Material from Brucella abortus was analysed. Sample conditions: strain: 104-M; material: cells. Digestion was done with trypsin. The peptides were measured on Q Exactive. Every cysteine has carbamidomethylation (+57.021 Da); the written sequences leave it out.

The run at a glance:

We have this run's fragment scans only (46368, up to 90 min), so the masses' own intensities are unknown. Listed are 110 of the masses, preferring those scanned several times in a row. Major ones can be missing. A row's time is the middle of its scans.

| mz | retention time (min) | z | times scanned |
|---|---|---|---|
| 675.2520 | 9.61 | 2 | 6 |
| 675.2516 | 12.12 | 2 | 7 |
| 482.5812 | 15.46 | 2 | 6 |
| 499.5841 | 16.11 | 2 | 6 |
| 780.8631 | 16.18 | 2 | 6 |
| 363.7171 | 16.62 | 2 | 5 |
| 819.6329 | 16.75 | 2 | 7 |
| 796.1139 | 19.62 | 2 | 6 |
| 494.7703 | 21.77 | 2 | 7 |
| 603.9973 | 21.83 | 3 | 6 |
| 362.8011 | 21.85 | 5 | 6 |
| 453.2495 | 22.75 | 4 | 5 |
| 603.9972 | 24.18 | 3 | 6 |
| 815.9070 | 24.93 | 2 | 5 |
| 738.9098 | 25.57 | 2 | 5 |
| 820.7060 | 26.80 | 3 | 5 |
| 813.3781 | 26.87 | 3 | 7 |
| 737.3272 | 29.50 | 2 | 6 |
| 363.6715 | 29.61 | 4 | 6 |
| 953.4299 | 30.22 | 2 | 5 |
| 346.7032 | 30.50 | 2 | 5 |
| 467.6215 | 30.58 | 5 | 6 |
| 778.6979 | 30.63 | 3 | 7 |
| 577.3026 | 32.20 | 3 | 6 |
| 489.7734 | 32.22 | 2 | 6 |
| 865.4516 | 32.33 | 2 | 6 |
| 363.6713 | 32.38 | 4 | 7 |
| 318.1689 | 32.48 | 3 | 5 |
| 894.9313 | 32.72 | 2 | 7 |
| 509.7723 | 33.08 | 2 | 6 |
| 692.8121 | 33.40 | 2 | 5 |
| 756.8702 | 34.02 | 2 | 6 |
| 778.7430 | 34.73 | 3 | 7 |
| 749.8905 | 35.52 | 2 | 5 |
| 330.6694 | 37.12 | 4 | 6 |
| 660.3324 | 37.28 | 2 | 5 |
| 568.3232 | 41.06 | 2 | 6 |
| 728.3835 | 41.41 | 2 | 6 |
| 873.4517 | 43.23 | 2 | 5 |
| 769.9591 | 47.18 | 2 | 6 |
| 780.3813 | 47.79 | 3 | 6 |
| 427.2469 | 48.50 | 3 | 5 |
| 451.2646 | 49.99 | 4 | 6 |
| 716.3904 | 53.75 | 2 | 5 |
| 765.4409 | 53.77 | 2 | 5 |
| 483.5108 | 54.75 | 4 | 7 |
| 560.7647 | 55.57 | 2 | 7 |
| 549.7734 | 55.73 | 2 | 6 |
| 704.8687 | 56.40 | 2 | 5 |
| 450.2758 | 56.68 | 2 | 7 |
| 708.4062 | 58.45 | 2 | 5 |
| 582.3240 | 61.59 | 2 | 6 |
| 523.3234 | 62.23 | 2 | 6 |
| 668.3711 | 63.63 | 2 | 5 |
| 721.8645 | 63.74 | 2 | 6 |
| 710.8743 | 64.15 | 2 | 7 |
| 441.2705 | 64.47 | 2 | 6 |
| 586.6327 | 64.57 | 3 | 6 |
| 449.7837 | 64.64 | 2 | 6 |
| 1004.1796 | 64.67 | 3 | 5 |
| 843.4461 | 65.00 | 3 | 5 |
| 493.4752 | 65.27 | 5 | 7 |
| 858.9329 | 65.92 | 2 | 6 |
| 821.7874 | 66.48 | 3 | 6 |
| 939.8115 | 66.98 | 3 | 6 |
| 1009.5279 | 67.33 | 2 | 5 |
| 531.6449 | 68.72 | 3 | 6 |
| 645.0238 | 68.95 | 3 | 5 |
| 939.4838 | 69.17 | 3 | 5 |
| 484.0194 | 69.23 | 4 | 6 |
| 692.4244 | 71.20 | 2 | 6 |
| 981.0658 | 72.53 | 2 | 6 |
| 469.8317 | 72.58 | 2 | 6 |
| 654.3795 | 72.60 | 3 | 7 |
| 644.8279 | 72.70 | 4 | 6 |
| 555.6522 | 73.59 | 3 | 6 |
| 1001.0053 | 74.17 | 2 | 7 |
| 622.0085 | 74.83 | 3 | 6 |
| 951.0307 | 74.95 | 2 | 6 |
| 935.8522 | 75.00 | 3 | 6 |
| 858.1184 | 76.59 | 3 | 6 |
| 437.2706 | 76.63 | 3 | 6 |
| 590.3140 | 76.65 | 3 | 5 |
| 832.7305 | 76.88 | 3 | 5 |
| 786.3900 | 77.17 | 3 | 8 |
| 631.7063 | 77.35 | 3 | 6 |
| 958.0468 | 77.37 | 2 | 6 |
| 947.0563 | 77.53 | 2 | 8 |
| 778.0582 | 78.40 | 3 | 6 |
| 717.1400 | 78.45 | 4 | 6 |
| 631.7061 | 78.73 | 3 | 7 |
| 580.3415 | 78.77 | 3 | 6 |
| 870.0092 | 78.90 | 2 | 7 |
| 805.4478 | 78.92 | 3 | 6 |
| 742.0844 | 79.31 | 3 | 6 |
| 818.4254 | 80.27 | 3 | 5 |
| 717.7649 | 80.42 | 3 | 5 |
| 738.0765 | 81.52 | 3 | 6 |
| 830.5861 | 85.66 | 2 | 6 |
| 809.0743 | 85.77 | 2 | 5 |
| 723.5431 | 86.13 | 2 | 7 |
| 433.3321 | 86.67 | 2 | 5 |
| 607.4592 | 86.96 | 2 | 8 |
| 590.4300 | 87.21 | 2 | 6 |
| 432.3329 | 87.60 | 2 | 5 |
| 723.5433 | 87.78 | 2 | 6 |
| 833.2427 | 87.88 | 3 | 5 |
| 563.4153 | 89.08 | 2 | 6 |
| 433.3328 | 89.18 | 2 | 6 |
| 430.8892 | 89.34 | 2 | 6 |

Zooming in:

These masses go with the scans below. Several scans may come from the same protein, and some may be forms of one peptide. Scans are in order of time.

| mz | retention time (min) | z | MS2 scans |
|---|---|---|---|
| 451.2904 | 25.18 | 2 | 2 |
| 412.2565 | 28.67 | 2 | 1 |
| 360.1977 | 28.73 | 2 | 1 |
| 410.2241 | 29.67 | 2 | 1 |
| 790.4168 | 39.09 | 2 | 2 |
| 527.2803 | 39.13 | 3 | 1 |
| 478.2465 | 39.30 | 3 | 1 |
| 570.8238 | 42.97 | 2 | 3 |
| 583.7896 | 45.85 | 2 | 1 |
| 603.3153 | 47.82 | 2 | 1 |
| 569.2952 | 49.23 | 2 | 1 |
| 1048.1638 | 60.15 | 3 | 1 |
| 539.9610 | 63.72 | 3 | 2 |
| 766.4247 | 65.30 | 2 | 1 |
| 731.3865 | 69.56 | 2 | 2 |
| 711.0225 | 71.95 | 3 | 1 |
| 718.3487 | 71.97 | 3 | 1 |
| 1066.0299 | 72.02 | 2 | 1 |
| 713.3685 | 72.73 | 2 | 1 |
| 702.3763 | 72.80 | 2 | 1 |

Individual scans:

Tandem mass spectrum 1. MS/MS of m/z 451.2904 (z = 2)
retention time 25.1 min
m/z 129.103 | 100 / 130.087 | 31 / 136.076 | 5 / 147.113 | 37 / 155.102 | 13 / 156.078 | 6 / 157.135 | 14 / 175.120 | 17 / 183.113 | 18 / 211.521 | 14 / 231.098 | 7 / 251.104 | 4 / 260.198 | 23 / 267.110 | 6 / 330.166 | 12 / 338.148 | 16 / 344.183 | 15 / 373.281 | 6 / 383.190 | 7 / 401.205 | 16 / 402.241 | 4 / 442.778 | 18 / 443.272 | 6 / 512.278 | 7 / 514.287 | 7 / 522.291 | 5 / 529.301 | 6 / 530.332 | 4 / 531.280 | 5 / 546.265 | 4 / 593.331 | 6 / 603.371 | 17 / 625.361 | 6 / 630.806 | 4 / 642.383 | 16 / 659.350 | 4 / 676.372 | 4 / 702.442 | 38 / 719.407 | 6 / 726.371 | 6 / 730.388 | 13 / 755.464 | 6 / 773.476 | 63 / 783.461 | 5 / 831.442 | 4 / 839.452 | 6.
Call: KAVTEILK
Confidence in the match: 99%
Marked peaks:
y1-H2O+: 129.103
y7+: 773.476
y6+: 702.442
y1+: 147.113
y1-NH3+: 130.087
y2+: 260.198
p-NH3++: 442.778
b2-NH3+: 183.113
y5+: 603.371
internal AVTE: 401.205
b6+: 642.383
internal TEI: 344.183
internal VTE: 330.166
b5-NH3+: 512.278
internal TE: 231.098
b5+: 529.301
b6-NH3+: 625.361
y3+: 373.281
b7+: 755.464

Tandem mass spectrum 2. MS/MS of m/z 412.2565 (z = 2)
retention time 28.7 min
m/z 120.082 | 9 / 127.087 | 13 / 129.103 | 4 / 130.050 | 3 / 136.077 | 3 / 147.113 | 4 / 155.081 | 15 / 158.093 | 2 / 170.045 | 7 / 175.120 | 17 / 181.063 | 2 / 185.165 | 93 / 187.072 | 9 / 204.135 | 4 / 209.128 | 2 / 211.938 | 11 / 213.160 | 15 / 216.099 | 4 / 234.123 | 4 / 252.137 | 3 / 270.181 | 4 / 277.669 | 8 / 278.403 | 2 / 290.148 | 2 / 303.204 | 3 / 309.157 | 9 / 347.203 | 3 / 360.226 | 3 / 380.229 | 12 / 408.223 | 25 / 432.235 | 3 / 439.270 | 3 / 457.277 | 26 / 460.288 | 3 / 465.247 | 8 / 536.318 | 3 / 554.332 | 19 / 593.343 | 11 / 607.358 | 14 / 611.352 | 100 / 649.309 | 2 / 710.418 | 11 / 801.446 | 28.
Call: LVGPPGVGK
Confidence in the match: 99%
Marked peaks:
y7+: 611.352
a2+: 185.165
y5+: 457.277
internal PPGVG: 408.223
y6+: 554.332
internal GP: 155.081
b2+: 213.160
internal GP-CO: 127.087
y8+: 710.418
internal GPPG: 309.157
y6++: 277.669
b3+: 270.181
y2+: 204.135
y1+: 147.113
y1-H2O+: 129.103
y3+: 303.204
y8-NH3++: 347.203
internal GPP: 252.137
y4+: 360.226

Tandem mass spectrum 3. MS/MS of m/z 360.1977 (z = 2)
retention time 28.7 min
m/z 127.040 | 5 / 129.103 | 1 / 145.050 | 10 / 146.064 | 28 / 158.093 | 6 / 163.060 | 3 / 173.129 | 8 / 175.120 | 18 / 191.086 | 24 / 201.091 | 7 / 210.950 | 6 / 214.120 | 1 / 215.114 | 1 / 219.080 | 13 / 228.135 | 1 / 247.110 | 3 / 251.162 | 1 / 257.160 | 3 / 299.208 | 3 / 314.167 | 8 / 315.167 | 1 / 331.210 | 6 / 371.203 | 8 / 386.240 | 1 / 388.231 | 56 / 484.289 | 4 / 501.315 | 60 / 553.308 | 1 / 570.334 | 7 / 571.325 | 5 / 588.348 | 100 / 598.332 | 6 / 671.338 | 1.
Call: MSLGGVR
Confidence in the match: 99%
Marked peaks:
y6+: 588.348
y5+: 501.315
y4+: 388.231
a2+: 191.086
y1+: 175.120
b2+: 219.080
y4-NH3+: 371.203
y6-H2O+: 570.334
y3+: 331.210
y1-NH3+: 158.093
y6-NH3+: 571.325
y5-NH3+: 484.289
y2-NH3+: 257.160
y5++: 251.162
internal LGG: 228.135
internal GGV: 214.120
internal SLGG: 315.167

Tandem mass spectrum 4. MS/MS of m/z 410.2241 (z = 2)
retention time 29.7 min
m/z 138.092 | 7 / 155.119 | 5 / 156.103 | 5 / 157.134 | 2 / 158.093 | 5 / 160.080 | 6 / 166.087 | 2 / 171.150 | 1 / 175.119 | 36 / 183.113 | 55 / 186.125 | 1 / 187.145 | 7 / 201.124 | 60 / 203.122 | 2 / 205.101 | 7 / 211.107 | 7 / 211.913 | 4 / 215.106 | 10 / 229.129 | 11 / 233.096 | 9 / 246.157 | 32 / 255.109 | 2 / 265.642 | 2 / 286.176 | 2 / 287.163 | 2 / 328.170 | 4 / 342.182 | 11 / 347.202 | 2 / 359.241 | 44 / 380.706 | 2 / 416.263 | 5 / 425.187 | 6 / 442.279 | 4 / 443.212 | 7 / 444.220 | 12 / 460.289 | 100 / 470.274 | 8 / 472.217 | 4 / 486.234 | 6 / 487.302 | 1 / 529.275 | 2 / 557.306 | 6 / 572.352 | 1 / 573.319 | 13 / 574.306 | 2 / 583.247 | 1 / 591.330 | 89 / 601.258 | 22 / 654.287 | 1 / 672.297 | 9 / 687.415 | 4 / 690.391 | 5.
Call: EVMTLAR
Confidence in the match: 99%
Marked peaks:
y4+: 460.289
y5+: 591.330
a2+: 201.124
y3+: 359.241
y1+: 175.119
y2+: 246.157
y5-H2O+: 573.319
y2-NH3+: 229.129
internal MT: 233.096
b2-H2O+: 211.107
internal MT-CO: 205.101
y1-NH3+: 158.093
y6+: 690.391
y4-H2O+: 442.279
y5-NH3+: 574.306
y5-H2O++: 287.163
internal TLA: 286.176

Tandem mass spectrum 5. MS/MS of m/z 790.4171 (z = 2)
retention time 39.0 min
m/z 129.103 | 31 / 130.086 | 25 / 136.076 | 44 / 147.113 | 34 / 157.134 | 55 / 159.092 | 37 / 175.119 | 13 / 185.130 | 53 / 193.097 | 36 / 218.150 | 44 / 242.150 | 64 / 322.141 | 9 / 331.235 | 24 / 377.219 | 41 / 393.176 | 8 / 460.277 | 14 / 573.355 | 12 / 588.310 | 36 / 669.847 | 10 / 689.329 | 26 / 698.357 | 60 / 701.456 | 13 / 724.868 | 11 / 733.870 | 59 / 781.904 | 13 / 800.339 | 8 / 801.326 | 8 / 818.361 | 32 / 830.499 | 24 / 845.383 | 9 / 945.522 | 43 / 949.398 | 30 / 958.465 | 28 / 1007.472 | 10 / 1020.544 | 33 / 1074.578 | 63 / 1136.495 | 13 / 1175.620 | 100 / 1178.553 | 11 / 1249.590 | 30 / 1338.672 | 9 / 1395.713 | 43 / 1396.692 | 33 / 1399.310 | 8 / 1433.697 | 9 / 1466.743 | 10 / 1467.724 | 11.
Call: IAGYTEDEKLEIAK
Confidence in the match: 99%
Marked peaks:
y10+: 1175.620
b3+: 242.150
y9+: 1074.578
y12++: 698.357
y13++: 733.870
a2+: 157.134
b2+: 185.130
y2+: 218.150
immonium Y: 136.076
y12+: 1395.713
y8+: 945.522
y10++: 588.310
y1+: 147.113
y1-H2O+: 129.103
b11+: 1249.590
y1-NH3+: 130.086
y7+: 830.499
y3+: 331.235
y4+: 460.277
p-NH3++: 781.904
y6+: 701.456
y5+: 573.355
y13-H2O++: 724.868
y11++: 669.847
y13+: 1466.743
b9+: 1007.472
internal GYT: 322.141
y11+: 1338.672
b13+: 1433.697
internal AGYT: 393.176

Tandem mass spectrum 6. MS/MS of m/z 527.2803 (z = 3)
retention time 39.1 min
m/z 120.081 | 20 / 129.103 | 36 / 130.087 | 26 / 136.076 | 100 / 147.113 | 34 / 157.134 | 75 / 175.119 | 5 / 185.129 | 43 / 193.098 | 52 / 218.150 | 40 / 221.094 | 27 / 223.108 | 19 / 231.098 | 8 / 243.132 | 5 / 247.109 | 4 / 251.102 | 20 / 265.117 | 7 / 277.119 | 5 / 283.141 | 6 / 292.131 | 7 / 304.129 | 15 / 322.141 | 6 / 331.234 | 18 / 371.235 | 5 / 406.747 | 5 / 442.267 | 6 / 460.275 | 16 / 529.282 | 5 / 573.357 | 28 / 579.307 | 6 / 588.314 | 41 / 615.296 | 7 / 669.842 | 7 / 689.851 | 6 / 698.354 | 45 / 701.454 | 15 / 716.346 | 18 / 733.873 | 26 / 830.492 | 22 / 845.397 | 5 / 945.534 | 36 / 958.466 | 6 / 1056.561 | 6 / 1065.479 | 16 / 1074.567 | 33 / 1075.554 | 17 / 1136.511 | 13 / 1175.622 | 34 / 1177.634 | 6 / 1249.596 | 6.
Same neutral mass as scan 5, in a different charge state and at about the same time. Recurring here: scan 5's y7+, y8+, y9+, y10+, y10++, y11++, y12++ and y13++.
Call: IAGYTEDEKLEIAK
Confidence in the match: 99%
Marked peaks:
immonium Y: 136.076
a2+: 157.134
internal GY-CO: 193.098
y12++: 698.354
b2+: 185.129
y10++: 588.314
y2+: 218.150
y1-H2O+: 129.103
y8+: 945.534
y10+: 1175.622
y1+: 147.113
y9+: 1074.567
y5+: 573.357
internal GY: 221.094
y13++: 733.873
y1-NH3+: 130.087
y7+: 830.492
y3+: 331.234
y4+: 460.275
internal GYT-H2O: 304.129
y6+: 701.454
internal TE: 231.098
internal AGY: 292.131
internal YT: 265.117
y11++: 669.842
y12-NH3++: 689.851
internal GYT: 322.141
b11+: 1249.596
y4-H2O+: 442.267
y10-H2O++: 579.307
y9-H2O+: 1056.561
y7-H2O++: 406.747
y9-NH3++: 529.282
internal LE: 243.132
internal YT-H2O: 247.109

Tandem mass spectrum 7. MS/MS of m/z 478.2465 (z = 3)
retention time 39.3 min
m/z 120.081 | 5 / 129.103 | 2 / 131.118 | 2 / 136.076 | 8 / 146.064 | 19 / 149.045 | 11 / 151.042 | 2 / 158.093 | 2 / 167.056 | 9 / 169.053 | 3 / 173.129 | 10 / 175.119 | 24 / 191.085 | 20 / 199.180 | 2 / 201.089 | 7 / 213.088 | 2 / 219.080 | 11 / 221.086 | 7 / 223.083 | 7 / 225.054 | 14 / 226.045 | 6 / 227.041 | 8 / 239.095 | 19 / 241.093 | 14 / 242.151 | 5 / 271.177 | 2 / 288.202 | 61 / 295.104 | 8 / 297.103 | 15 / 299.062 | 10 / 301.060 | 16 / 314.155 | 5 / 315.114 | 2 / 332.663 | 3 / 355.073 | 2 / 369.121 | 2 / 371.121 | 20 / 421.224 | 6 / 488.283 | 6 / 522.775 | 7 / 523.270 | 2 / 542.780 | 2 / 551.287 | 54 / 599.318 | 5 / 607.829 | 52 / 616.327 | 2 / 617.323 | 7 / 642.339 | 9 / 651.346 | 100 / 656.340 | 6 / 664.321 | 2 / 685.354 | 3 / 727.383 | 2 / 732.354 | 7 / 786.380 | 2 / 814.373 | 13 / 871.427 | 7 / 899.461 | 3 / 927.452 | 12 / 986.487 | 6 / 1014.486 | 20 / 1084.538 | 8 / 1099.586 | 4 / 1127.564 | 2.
Compared with scan 3, this peptide measures about 713.34 Da heavier. The peaks in common include that scan's b2+ and y1+. Moved by the same mass, divided by the ion's charge: that scan's y5++ to 607.829 (y11++ here).
Call: MSLGGVRDEAEIR
Confidence in the match: 99%
Marked peaks:
y12++: 651.346
y2+: 288.202
y10++: 551.287
y11++: 607.829
y1+: 175.119
a2+: 191.085
b2+: 219.080
y12-H2O++: 642.339
y10-NH3+: 1084.538
y6+: 732.354
y5+: 617.323
y9++: 522.775
internal EA: 201.089
y7-NH3+: 871.427
y4+: 488.283
b3-H2O+: 314.155
y5-H2O+: 599.318
y2-NH3+: 271.177
y1-NH3+: 158.093

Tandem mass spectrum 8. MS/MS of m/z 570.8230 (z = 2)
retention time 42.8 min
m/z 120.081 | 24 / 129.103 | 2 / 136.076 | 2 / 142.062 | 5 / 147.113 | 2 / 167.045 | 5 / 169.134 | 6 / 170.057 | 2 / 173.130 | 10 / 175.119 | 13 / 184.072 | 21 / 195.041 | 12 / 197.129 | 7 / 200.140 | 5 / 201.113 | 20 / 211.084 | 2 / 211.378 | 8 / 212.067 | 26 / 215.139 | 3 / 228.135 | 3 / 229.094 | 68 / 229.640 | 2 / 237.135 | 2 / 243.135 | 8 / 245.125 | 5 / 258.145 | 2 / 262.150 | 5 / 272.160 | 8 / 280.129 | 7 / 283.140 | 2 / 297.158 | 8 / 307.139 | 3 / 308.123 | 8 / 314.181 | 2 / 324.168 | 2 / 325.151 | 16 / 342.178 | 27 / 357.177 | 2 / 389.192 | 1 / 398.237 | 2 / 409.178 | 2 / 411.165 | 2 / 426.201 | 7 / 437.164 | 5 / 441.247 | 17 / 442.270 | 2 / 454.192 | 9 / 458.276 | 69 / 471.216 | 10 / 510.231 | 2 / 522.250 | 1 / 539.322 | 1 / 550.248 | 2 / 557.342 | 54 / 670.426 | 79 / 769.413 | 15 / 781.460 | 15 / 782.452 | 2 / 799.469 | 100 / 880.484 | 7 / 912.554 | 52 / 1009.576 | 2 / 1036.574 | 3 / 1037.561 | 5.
Call: NNLEIVPVSR
Confidence in the match: 99%
Marked peaks:
y7+: 799.469
y6+: 670.426
y4+: 458.276
b2+: 229.094
y5+: 557.342
y8+: 912.554
b3+: 342.178
b2-NH3+: 212.067
y4-NH3+: 441.247
b3-NH3+: 325.151
y7-H2O+: 781.460
y1+: 175.119
b4+: 471.216
b4-NH3+: 454.192
internal LE: 243.135
internal VP: 197.129
internal VP-CO: 169.134
internal NL-CO: 200.140
y2-NH3+: 245.125
y2+: 262.150
internal LE-CO: 215.139
internal NL: 228.135
b3-H2O+: 324.168
b2-H2O+: 211.084
internal NLE: 357.177
a3+: 314.181
y9-NH3+: 1009.576

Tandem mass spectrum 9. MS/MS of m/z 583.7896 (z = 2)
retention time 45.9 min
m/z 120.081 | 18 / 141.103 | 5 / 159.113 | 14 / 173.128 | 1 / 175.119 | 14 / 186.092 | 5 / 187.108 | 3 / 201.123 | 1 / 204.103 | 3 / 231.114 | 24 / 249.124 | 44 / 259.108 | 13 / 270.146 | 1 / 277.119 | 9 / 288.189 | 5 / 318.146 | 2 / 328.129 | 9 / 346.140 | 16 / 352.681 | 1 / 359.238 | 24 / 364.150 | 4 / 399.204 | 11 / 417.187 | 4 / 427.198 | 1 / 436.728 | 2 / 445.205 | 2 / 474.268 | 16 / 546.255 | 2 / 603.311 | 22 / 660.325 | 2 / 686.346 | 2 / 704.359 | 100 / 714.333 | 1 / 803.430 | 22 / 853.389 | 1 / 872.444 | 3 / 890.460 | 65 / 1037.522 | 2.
Call: EFSVTEDALR
Confidence in the match: 99%
Marked peaks:
y6+: 704.359
y8+: 890.460
a2+: 249.124
y3+: 359.238
y7+: 803.430
y5+: 603.311
immonium F: 120.081
y4+: 474.268
b3-H2O+: 346.140
internal SV-CO: 159.113
y1+: 175.119
b2-H2O+: 259.108
b2+: 277.119
b3+: 364.150
y8-H2O+: 872.444
internal SV: 187.108
b4-H2O+: 445.205
y9+: 1037.522
y6-H2O+: 686.346
y8-H2O++: 436.728
b5-H2O+: 546.255
internal VT: 201.123
internal VT-CO: 173.128
y6++: 352.681

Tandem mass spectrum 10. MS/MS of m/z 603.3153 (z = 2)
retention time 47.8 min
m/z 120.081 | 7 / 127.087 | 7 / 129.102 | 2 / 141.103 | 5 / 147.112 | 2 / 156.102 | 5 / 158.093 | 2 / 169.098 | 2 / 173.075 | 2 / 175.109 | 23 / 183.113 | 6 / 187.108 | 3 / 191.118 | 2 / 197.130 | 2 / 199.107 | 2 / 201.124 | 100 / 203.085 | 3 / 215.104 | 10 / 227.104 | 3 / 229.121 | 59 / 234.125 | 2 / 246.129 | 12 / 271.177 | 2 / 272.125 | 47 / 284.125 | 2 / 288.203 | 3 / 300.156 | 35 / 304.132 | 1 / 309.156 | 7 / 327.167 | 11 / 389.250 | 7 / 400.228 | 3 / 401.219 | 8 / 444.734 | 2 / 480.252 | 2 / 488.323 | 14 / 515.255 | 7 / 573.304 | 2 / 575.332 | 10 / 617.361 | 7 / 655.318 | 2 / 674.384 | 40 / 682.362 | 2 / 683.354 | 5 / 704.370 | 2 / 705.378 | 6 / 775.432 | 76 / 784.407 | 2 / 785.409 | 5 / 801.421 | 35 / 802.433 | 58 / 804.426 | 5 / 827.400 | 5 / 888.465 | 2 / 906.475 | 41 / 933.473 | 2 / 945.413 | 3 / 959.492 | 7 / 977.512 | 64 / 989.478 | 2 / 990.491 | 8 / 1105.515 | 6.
Call: DIAMTGEVTLR
Confidence in the match: 99%
Marked peaks:
a2+: 201.124
y7+: 775.432
y9+: 977.512
b2+: 229.121
y8+: 906.475
y6+: 674.384
b3+: 300.156
y4+: 488.323
y5+: 617.361
y9-H2O+: 959.492
y3+: 389.250
internal AM: 203.085
y2+: 288.203
y8-H2O+: 888.465
y8-H2O++: 444.734
y9-H2O++: 480.252
y2-NH3+: 271.177
y1-NH3+: 158.093
internal AMT: 304.132

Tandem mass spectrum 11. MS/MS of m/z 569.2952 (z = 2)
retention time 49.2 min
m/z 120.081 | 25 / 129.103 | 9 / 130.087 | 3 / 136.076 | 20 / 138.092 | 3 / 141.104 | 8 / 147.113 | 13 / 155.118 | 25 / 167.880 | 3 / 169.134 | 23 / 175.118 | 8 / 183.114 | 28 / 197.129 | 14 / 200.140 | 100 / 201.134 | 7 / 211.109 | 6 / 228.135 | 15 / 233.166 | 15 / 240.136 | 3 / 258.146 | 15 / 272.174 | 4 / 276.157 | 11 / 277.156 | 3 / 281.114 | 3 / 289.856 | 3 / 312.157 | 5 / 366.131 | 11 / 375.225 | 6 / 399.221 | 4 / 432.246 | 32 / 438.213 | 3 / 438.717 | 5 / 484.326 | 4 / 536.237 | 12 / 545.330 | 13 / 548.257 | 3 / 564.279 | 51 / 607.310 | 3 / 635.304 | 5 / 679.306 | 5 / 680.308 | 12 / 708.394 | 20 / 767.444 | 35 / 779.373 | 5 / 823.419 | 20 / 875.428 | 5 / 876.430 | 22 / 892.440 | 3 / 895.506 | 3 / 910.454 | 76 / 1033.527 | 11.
Call: NLSDYLGVEK
Confidence in the match: 99%
Marked peaks:
a2+: 200.140
y8+: 910.454
y4+: 432.246
y6+: 708.394
immonium Y: 136.076
y7+: 823.419
y2-H2O+: 258.146
b2+: 228.135
y5+: 545.330
y1+: 147.113
internal SDY: 366.131
y2+: 276.157
y1-H2O+: 129.103
b2-NH3+: 211.109
y3+: 375.225
y1-NH3+: 130.087
internal YL: 277.156
y8-H2O+: 892.440

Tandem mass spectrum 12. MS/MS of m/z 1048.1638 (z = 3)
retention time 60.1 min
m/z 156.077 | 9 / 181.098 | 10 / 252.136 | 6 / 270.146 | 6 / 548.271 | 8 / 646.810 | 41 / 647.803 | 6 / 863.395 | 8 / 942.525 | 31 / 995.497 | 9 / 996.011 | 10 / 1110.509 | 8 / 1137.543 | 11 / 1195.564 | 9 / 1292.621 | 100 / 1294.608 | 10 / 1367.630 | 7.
Call: QPEPIEWTEQENPTAVPPVEDEAGASLAH selected as M+1
Confidence in the match: 60%
Runners-up: something unlisted (40%)
Marked peaks:
y13+: 1292.621
y13++: 646.810
y1+: 156.077
y12+: 1195.564
b9+: 1110.509
b7-NH3+: 863.395
b5-NH3+: 548.271
b11+: 1367.630
internal PTA: 270.146
internal PTA-H2O: 252.136

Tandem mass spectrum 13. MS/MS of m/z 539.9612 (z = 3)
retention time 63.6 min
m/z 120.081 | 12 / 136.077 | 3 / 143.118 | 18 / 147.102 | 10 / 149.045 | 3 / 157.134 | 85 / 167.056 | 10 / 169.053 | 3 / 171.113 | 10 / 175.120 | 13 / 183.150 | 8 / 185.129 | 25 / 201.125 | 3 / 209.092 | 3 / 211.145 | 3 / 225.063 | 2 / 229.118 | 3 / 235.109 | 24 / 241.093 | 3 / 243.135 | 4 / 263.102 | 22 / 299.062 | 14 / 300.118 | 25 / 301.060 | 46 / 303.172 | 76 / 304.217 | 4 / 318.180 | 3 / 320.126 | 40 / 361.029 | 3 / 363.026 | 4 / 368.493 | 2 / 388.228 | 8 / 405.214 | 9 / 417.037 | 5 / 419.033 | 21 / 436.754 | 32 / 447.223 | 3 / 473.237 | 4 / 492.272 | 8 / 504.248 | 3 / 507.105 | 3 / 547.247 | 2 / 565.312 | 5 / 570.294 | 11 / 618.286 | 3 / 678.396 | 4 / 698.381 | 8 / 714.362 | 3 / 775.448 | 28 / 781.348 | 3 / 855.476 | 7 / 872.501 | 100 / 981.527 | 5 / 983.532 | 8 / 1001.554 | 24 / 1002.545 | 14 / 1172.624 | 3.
Call: AIDFGIEPPLFDKR
Confidence in the match: 99%
Marked peaks:
y7+: 872.501
a2+: 157.134
internal DFG: 320.126
y7++: 436.754
y6+: 775.448
b2+: 185.129
y8+: 1001.554
internal DF-CO: 235.109
internal DF: 263.102
internal GI-CO: 143.118
y1+: 175.120
immonium F: 120.081
internal PPLFD: 570.294
internal GI: 171.113
y8-H2O++: 492.272
y6++: 388.228
y8-H2O+: 983.532
internal PL-CO: 183.150
y7-NH3+: 855.476
y4+: 565.312
y5+: 678.396
internal IE: 243.135
internal ID: 229.118
internal PL: 211.145
b5+: 504.248
b4+: 447.223
internal FGI: 318.180
internal ID-CO: 201.125

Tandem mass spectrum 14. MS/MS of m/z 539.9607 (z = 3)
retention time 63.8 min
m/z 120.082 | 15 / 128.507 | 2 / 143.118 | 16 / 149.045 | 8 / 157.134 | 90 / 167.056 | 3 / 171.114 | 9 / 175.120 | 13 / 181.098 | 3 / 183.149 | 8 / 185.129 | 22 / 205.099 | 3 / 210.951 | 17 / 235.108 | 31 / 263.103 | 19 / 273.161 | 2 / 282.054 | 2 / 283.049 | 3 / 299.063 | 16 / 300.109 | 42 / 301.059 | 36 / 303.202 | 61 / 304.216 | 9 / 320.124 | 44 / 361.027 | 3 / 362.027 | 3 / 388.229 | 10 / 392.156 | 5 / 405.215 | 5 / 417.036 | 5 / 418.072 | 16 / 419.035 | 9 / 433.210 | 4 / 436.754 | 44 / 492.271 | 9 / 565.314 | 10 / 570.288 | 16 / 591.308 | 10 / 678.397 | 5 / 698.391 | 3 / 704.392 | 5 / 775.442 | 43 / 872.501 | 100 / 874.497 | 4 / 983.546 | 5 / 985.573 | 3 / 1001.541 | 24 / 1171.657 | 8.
The same precursor as scan 13 and at about the same time. The peaks in common include that scan's y1+, y4+, y5+, y6+, y6++, y7+, y7++ and y8+.
Call: AIDFGIEPPLFDKR
Confidence in the match: 99%
Marked peaks:
y7+: 872.501
a2+: 157.134
y7++: 436.754
internal DFG: 320.124
y6+: 775.442
internal DF-CO: 235.108
y8+: 1001.541
b2+: 185.129
internal DF: 263.103
internal GI-CO: 143.118
immonium F: 120.082
y1+: 175.120
y4+: 565.314
y6++: 388.229
y8-H2O++: 492.271
internal GI: 171.114
y10+: 1171.657
y8-H2O+: 983.546
y5+: 678.397
internal IDFG: 433.210
internal PPLFDK: 698.391
internal FG: 205.099

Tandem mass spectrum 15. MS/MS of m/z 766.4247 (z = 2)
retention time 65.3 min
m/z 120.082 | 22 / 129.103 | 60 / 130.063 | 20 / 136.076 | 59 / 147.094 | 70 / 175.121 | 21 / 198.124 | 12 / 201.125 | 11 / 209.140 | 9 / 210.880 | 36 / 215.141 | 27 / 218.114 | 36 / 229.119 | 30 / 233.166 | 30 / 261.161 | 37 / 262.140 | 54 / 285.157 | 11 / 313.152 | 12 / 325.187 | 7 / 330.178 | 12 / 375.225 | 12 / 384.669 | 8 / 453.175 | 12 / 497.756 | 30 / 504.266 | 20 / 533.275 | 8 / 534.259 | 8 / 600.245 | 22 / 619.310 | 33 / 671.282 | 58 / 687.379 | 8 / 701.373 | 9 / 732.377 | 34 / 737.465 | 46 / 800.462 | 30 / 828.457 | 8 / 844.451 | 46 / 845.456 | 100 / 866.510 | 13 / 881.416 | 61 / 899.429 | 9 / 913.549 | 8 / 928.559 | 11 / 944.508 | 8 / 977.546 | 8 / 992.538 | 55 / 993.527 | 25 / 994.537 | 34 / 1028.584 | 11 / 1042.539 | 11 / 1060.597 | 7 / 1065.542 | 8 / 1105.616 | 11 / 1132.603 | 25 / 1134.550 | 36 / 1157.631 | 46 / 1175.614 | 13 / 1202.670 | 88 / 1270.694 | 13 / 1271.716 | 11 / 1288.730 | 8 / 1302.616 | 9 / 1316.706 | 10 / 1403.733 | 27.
Call: KSNPLFLLDEIDK
Confidence in the match: 99%
Marked peaks:
y7+: 845.456
y10+: 1202.670
y1-H2O+: 129.103
y8+: 992.538
y2+: 262.140
b10+: 1157.631
y6+: 732.377
b7+: 800.462
y12+: 1403.733
immonium F: 120.082
y4+: 504.266
b11+: 1270.694
b2-H2O+: 198.124
y3+: 375.225
b3-NH3+: 313.152
b3+: 330.178
y9+: 1105.616
b9+: 1028.584
y11+: 1316.706
b6+: 687.379
b8+: 913.549
internal NPL: 325.187

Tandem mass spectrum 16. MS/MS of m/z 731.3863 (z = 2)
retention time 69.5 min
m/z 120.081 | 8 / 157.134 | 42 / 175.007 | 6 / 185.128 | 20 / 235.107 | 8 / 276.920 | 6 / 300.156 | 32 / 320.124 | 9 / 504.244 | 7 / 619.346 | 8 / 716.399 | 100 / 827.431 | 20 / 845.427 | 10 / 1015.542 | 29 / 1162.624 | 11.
Against scan 14, the neutral mass is about 156.10 Da lighter. Recurring here: that scan's b2+. Shifted by that mass: that scan's y6+ to 619.346 (y5+ here), y7+ to 716.399 (y6+ here), y10+ to 1015.542 (y9+ here).
Call: AIDFGIEPPLFDK
Confidence in the match: 99%
Marked peaks:
y6+: 716.399
a2+: 157.134
b3+: 300.156
y9+: 1015.542
y7-H2O+: 827.431
b2+: 185.128
y10+: 1162.624
internal DFG: 320.124
y5+: 619.346
immonium F: 120.081
b5+: 504.244

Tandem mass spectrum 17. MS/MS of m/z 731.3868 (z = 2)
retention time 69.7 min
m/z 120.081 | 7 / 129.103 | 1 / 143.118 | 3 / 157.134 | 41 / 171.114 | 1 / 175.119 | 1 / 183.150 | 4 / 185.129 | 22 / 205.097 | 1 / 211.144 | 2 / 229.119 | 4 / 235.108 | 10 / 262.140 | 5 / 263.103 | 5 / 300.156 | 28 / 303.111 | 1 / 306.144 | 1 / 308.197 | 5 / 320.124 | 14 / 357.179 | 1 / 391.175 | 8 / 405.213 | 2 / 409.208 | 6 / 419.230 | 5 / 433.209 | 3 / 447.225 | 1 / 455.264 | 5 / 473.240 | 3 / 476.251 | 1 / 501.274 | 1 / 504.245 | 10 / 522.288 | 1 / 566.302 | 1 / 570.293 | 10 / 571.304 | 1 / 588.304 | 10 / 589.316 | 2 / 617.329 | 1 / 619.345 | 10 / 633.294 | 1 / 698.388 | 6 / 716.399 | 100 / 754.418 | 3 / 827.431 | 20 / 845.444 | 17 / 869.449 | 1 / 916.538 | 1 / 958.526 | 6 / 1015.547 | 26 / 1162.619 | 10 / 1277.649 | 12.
The same precursor as scan 16 and at about the same time. Recurring here: that scan's b2+, b3+, b5+, y5+, y6+, y9+ and y10+.
Call: AIDFGIEPPLFDK
Confidence in the match: 99%
Marked peaks:
y6+: 716.399
a2+: 157.134
b3+: 300.156
y9+: 1015.547
b2+: 185.129
y7-H2O+: 827.431
y7+: 845.444
internal DFG: 320.124
y11+: 1277.649
internal DF-CO: 235.108
y5+: 619.345
internal PPLFD: 570.293
b5+: 504.245
y10+: 1162.619
immonium F: 120.081
y3+: 409.208
y6-H2O+: 698.388
y8+: 958.526
internal DF: 263.103
internal PPLF: 455.264
a4+: 419.230
y2+: 262.140
internal PPL: 308.197
internal ID: 229.119
internal PL-CO: 183.150
internal IDFG: 433.209
internal PLFD: 473.240
internal GI-CO: 143.118
internal PL: 211.144
b4+: 447.225
internal GI: 171.114
b6+: 617.329
a5+: 476.251
internal FG: 205.097
y1-H2O+: 129.103
y4+: 522.288

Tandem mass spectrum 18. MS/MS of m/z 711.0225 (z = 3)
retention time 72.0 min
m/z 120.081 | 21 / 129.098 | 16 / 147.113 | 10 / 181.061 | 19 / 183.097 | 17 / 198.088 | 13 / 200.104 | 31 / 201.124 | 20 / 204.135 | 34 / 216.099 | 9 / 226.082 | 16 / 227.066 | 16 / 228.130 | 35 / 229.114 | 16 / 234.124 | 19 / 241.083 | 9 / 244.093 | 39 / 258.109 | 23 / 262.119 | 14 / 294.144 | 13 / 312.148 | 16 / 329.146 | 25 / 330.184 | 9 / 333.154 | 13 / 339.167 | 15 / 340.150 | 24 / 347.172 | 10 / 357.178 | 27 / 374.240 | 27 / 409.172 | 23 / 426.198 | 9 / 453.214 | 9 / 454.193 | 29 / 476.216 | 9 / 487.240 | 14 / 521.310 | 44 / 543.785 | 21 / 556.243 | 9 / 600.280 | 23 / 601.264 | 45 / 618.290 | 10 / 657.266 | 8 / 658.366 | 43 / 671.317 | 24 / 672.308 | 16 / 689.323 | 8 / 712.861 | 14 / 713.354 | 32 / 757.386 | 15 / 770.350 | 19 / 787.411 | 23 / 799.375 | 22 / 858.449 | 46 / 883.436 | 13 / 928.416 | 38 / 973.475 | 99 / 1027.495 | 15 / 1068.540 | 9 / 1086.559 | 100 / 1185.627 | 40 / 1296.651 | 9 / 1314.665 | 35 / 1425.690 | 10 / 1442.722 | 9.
Call: QDLNFAQEVLDAEHFGLGK
Confidence in the match: 99%
Marked peaks:
y10+: 1086.559
y9+: 973.475
y8+: 858.449
b5-NH3+: 601.264
y5+: 521.310
y6+: 658.366
y11+: 1185.627
b2+: 244.093
b8-H2O+: 928.416
y12+: 1314.665
y2+: 204.135
y13-NH3++: 713.354
internal AQ: 200.104
b4-NH3+: 454.193
b3+: 357.178
y4+: 374.240
internal AQE: 329.146
b6-H2O+: 671.317
b3-NH3+: 340.150
b5-H2O+: 600.280
internal QE: 258.109
y7+: 787.411
b7-H2O+: 799.375
immonium F: 120.081
y10++: 543.785
internal NF-CO: 234.124
b2-H2O+: 226.082
b2-NH3+: 227.066
b3-H2O+: 339.167
b9-H2O+: 1027.495
y14++: 757.386
y13-H2O++: 712.861
internal NF: 262.119
y9++: 487.240
internal NFA: 333.154
y1+: 147.113
b5+: 618.290
internal FAQ: 347.172
b4-H2O+: 453.214
internal FAQE: 476.216
a2+: 216.099
y10-H2O+: 1068.540
y12-H2O+: 1296.651
y13+: 1442.722
b6+: 689.323

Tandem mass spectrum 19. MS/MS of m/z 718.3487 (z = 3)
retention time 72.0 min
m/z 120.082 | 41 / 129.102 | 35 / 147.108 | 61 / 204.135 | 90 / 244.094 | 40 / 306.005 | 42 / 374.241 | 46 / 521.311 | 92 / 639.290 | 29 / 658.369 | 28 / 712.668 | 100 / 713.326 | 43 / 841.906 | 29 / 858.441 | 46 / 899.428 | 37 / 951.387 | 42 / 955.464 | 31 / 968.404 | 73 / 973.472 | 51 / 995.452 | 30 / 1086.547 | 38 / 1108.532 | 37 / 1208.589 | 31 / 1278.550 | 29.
Against scan 18, this peptide measures about 21.98 Da heavier. The peaks in common include that scan's b2+, y2+, y4+, y5+, y6+, y8+, y9+ and y10+.
Call: QDLNFAQEVLDAEHFGLGK + a sodium ion in place of a proton (+21.982 Da) (site open)
Confidence in the match: 90%
Marked peaks:
p-NH3+++: 712.668
y5+: 521.311
y2+: 204.135
b8+: 968.404
y9+: 973.472
y4+: 374.241
y8+: 858.441
b8-NH3+: 951.387
immonium F: 120.082
b2+: 244.094
y10+: 1086.547
y1-H2O+: 129.102
y17++: 955.464
b18-NH3++: 995.452
b11-NH3+: 1278.550
y15++: 841.906
y6+: 658.369

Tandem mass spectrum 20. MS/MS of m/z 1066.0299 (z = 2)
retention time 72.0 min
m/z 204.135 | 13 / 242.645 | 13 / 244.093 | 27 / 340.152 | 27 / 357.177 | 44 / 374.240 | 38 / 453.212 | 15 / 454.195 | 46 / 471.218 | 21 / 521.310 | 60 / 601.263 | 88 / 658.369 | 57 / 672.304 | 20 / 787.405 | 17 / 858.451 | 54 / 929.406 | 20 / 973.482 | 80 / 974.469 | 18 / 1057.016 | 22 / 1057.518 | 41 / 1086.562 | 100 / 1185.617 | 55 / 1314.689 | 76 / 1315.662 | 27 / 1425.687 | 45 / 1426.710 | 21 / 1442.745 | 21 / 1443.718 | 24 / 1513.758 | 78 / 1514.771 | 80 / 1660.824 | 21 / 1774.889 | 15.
Same neutral mass as scan 18, in a different charge state and at about the same time. Recurring here: that scan's y6+, y7+, y8+, y9+, y10+, y11+, y12+ and y13+.
Call: QDLNFAQEVLDAEHFGLGK
Confidence in the match: 99%
Marked peaks:
y10+: 1086.562
b5-NH3+: 601.263
y9+: 973.482
y14+ isotope: 1514.771
y14+: 1513.758
y12+: 1314.689
y5+: 521.310
y6+: 658.369
y11+: 1185.617
y8+: 858.451
b4-NH3+: 454.195
y13-NH3+: 1425.687
b3+: 357.177
p-NH3++: 1057.518
y4+: 374.240
b2+: 244.093
b3-NH3+: 340.152
p-H2O++: 1057.016
b4+: 471.218
y13+: 1442.745
y15+: 1660.824
b6-NH3+: 672.304
b8-NH3+: 929.406
y7+: 787.405
y16+: 1774.889
b4-H2O+: 453.212
y2+: 204.135

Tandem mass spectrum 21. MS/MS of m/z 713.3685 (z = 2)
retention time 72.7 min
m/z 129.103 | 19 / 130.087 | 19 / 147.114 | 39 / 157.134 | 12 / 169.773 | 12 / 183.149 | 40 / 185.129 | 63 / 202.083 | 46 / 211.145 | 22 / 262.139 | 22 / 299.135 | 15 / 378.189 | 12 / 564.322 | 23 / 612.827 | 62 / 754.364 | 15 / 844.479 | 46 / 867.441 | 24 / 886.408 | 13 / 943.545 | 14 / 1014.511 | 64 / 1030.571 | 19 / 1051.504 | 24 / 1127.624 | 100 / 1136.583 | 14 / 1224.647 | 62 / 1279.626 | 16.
Call: SNPLFLLDEIDK with a sodium ion in place of a proton (+21.982 Da) (unlocalised)
Confidence in the match: 90%
Marked peaks:
y8+: 1014.511
y10++: 612.827
y10+: 1224.647
b2+: 202.083
internal PL-CO: 183.149
y1+: 147.114
b9+: 1051.504
y7+: 867.441
y2+: 262.139
internal PL: 211.145
y1-NH3+: 130.087
y1-H2O+: 129.103
b11+: 1279.626
b3+: 299.135
y6+: 754.364

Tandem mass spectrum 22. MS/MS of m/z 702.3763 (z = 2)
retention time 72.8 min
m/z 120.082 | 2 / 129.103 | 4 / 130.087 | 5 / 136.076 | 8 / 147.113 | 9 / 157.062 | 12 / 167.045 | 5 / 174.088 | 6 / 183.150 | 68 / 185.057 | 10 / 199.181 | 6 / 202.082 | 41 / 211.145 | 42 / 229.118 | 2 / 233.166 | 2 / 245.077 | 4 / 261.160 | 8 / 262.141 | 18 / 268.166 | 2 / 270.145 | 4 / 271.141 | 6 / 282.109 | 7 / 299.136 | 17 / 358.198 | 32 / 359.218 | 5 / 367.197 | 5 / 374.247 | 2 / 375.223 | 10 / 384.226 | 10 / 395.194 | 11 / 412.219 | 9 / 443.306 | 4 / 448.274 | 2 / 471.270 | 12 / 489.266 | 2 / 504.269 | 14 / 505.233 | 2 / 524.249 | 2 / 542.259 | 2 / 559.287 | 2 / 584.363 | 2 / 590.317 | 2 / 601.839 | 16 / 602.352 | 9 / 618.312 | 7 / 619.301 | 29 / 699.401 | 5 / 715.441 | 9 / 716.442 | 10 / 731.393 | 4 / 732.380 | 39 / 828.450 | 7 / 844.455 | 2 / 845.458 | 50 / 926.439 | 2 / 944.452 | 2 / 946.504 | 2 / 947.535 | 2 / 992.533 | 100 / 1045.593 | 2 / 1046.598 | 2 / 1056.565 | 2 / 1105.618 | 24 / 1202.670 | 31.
Relative to scan 21, the neutral mass is about 21.98 Da lighter. Shared peaks include scan 21's b2+, b3+, y1+ and y2+. Moved by the same mass, divided by the ion's charge: scan 21's y6+ to 732.380, y7+ to 845.458, y8+ to 992.533, y10+ to 1202.670, y10++ to 601.839.
Call: SNPLFLLDEIDK
Confidence in the match: 99%
Marked peaks:
y8+: 992.533
internal PL-CO: 183.150
y7+: 845.458
internal PL: 211.145
b2+: 202.082
y6+: 732.380
y3-NH3+: 358.198
y10+: 1202.670
y5+: 619.301
y9+: 1105.618
y2+: 262.141
b3+: 299.136
y10++: 601.839
y4+: 504.269
b4-NH3+: 395.194
y3+: 375.223
a4+: 384.226
b2-NH3+: 185.057
y1+: 147.113
b4+: 412.219
internal LF: 261.160
b3-NH3+: 282.109
a2+: 174.088
a3+: 271.141
y1-NH3+: 130.087
y1-H2O+: 129.103
internal DE: 245.077
immonium F: 120.082
internal LF-CO: 233.166
b5-NH3+: 542.259
internal LD: 229.118
internal LFL: 374.247
b5+: 559.287

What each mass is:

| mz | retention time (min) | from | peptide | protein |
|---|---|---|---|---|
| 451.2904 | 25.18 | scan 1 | KAVTEILK | lon |
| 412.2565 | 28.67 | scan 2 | LVGPPGVGK | lon |
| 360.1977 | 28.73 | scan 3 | MSLGGVR | lon |
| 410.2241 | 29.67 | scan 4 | EVMTLAR | lon |
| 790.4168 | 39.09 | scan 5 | IAGYTEDEKLEIAK | lon |
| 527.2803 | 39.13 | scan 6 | IAGYTEDEKLEIAK | lon |
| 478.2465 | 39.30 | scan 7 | MSLGGVRDEAEIR | lon |
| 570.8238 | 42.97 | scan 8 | NNLEIVPVSR | lon |
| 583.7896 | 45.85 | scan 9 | EFSVTEDALR | lon |
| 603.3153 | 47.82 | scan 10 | DIAMTGEVTLR | lon |
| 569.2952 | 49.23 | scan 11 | NLSDYLGVEK | lon |
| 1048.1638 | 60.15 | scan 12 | QPEPIEWTEQENPTAVPPVEDEAGASLAH selected as M+1 (uncertain) | lon, if the peptide is right |
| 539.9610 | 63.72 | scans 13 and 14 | AIDFGIEPPLFDKR | lon |
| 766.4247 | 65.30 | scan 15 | KSNPLFLLDEIDK | lon |
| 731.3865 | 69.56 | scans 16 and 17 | AIDFGIEPPLFDK | lon |
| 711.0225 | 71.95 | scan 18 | QDLNFAQEVLDAEHFGLGK | lon |
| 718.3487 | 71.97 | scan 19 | QDLNFAQEVLDAEHFGLGK and a sodium ion in place of a proton (+21.982 Da), position not fixed by the fragments | lon |
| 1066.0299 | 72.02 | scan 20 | QDLNFAQEVLDAEHFGLGK | lon |
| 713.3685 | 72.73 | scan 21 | SNPLFLLDEIDK with a sodium ion in place of a proton (+21.982 Da); the site is not settled | lon |
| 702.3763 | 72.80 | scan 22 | SNPLFLLDEIDK | lon |

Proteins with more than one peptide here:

- Scans 1, 2, 3, 4, 5, 6, 7, 8, 9, 10, 11, 13, 14, 15, 16, 17, 18, 19, 20, 21 and 22: 15 peptides of Lon protease (lon, P0C113). These scans cover residues 322-340, 365-373, 391-403, 426-438, 501-514, 531-540, 558-572, 584-593, 659-672, 710-720 and 763-772 of its 812 residues. Scan 12 may belong here too.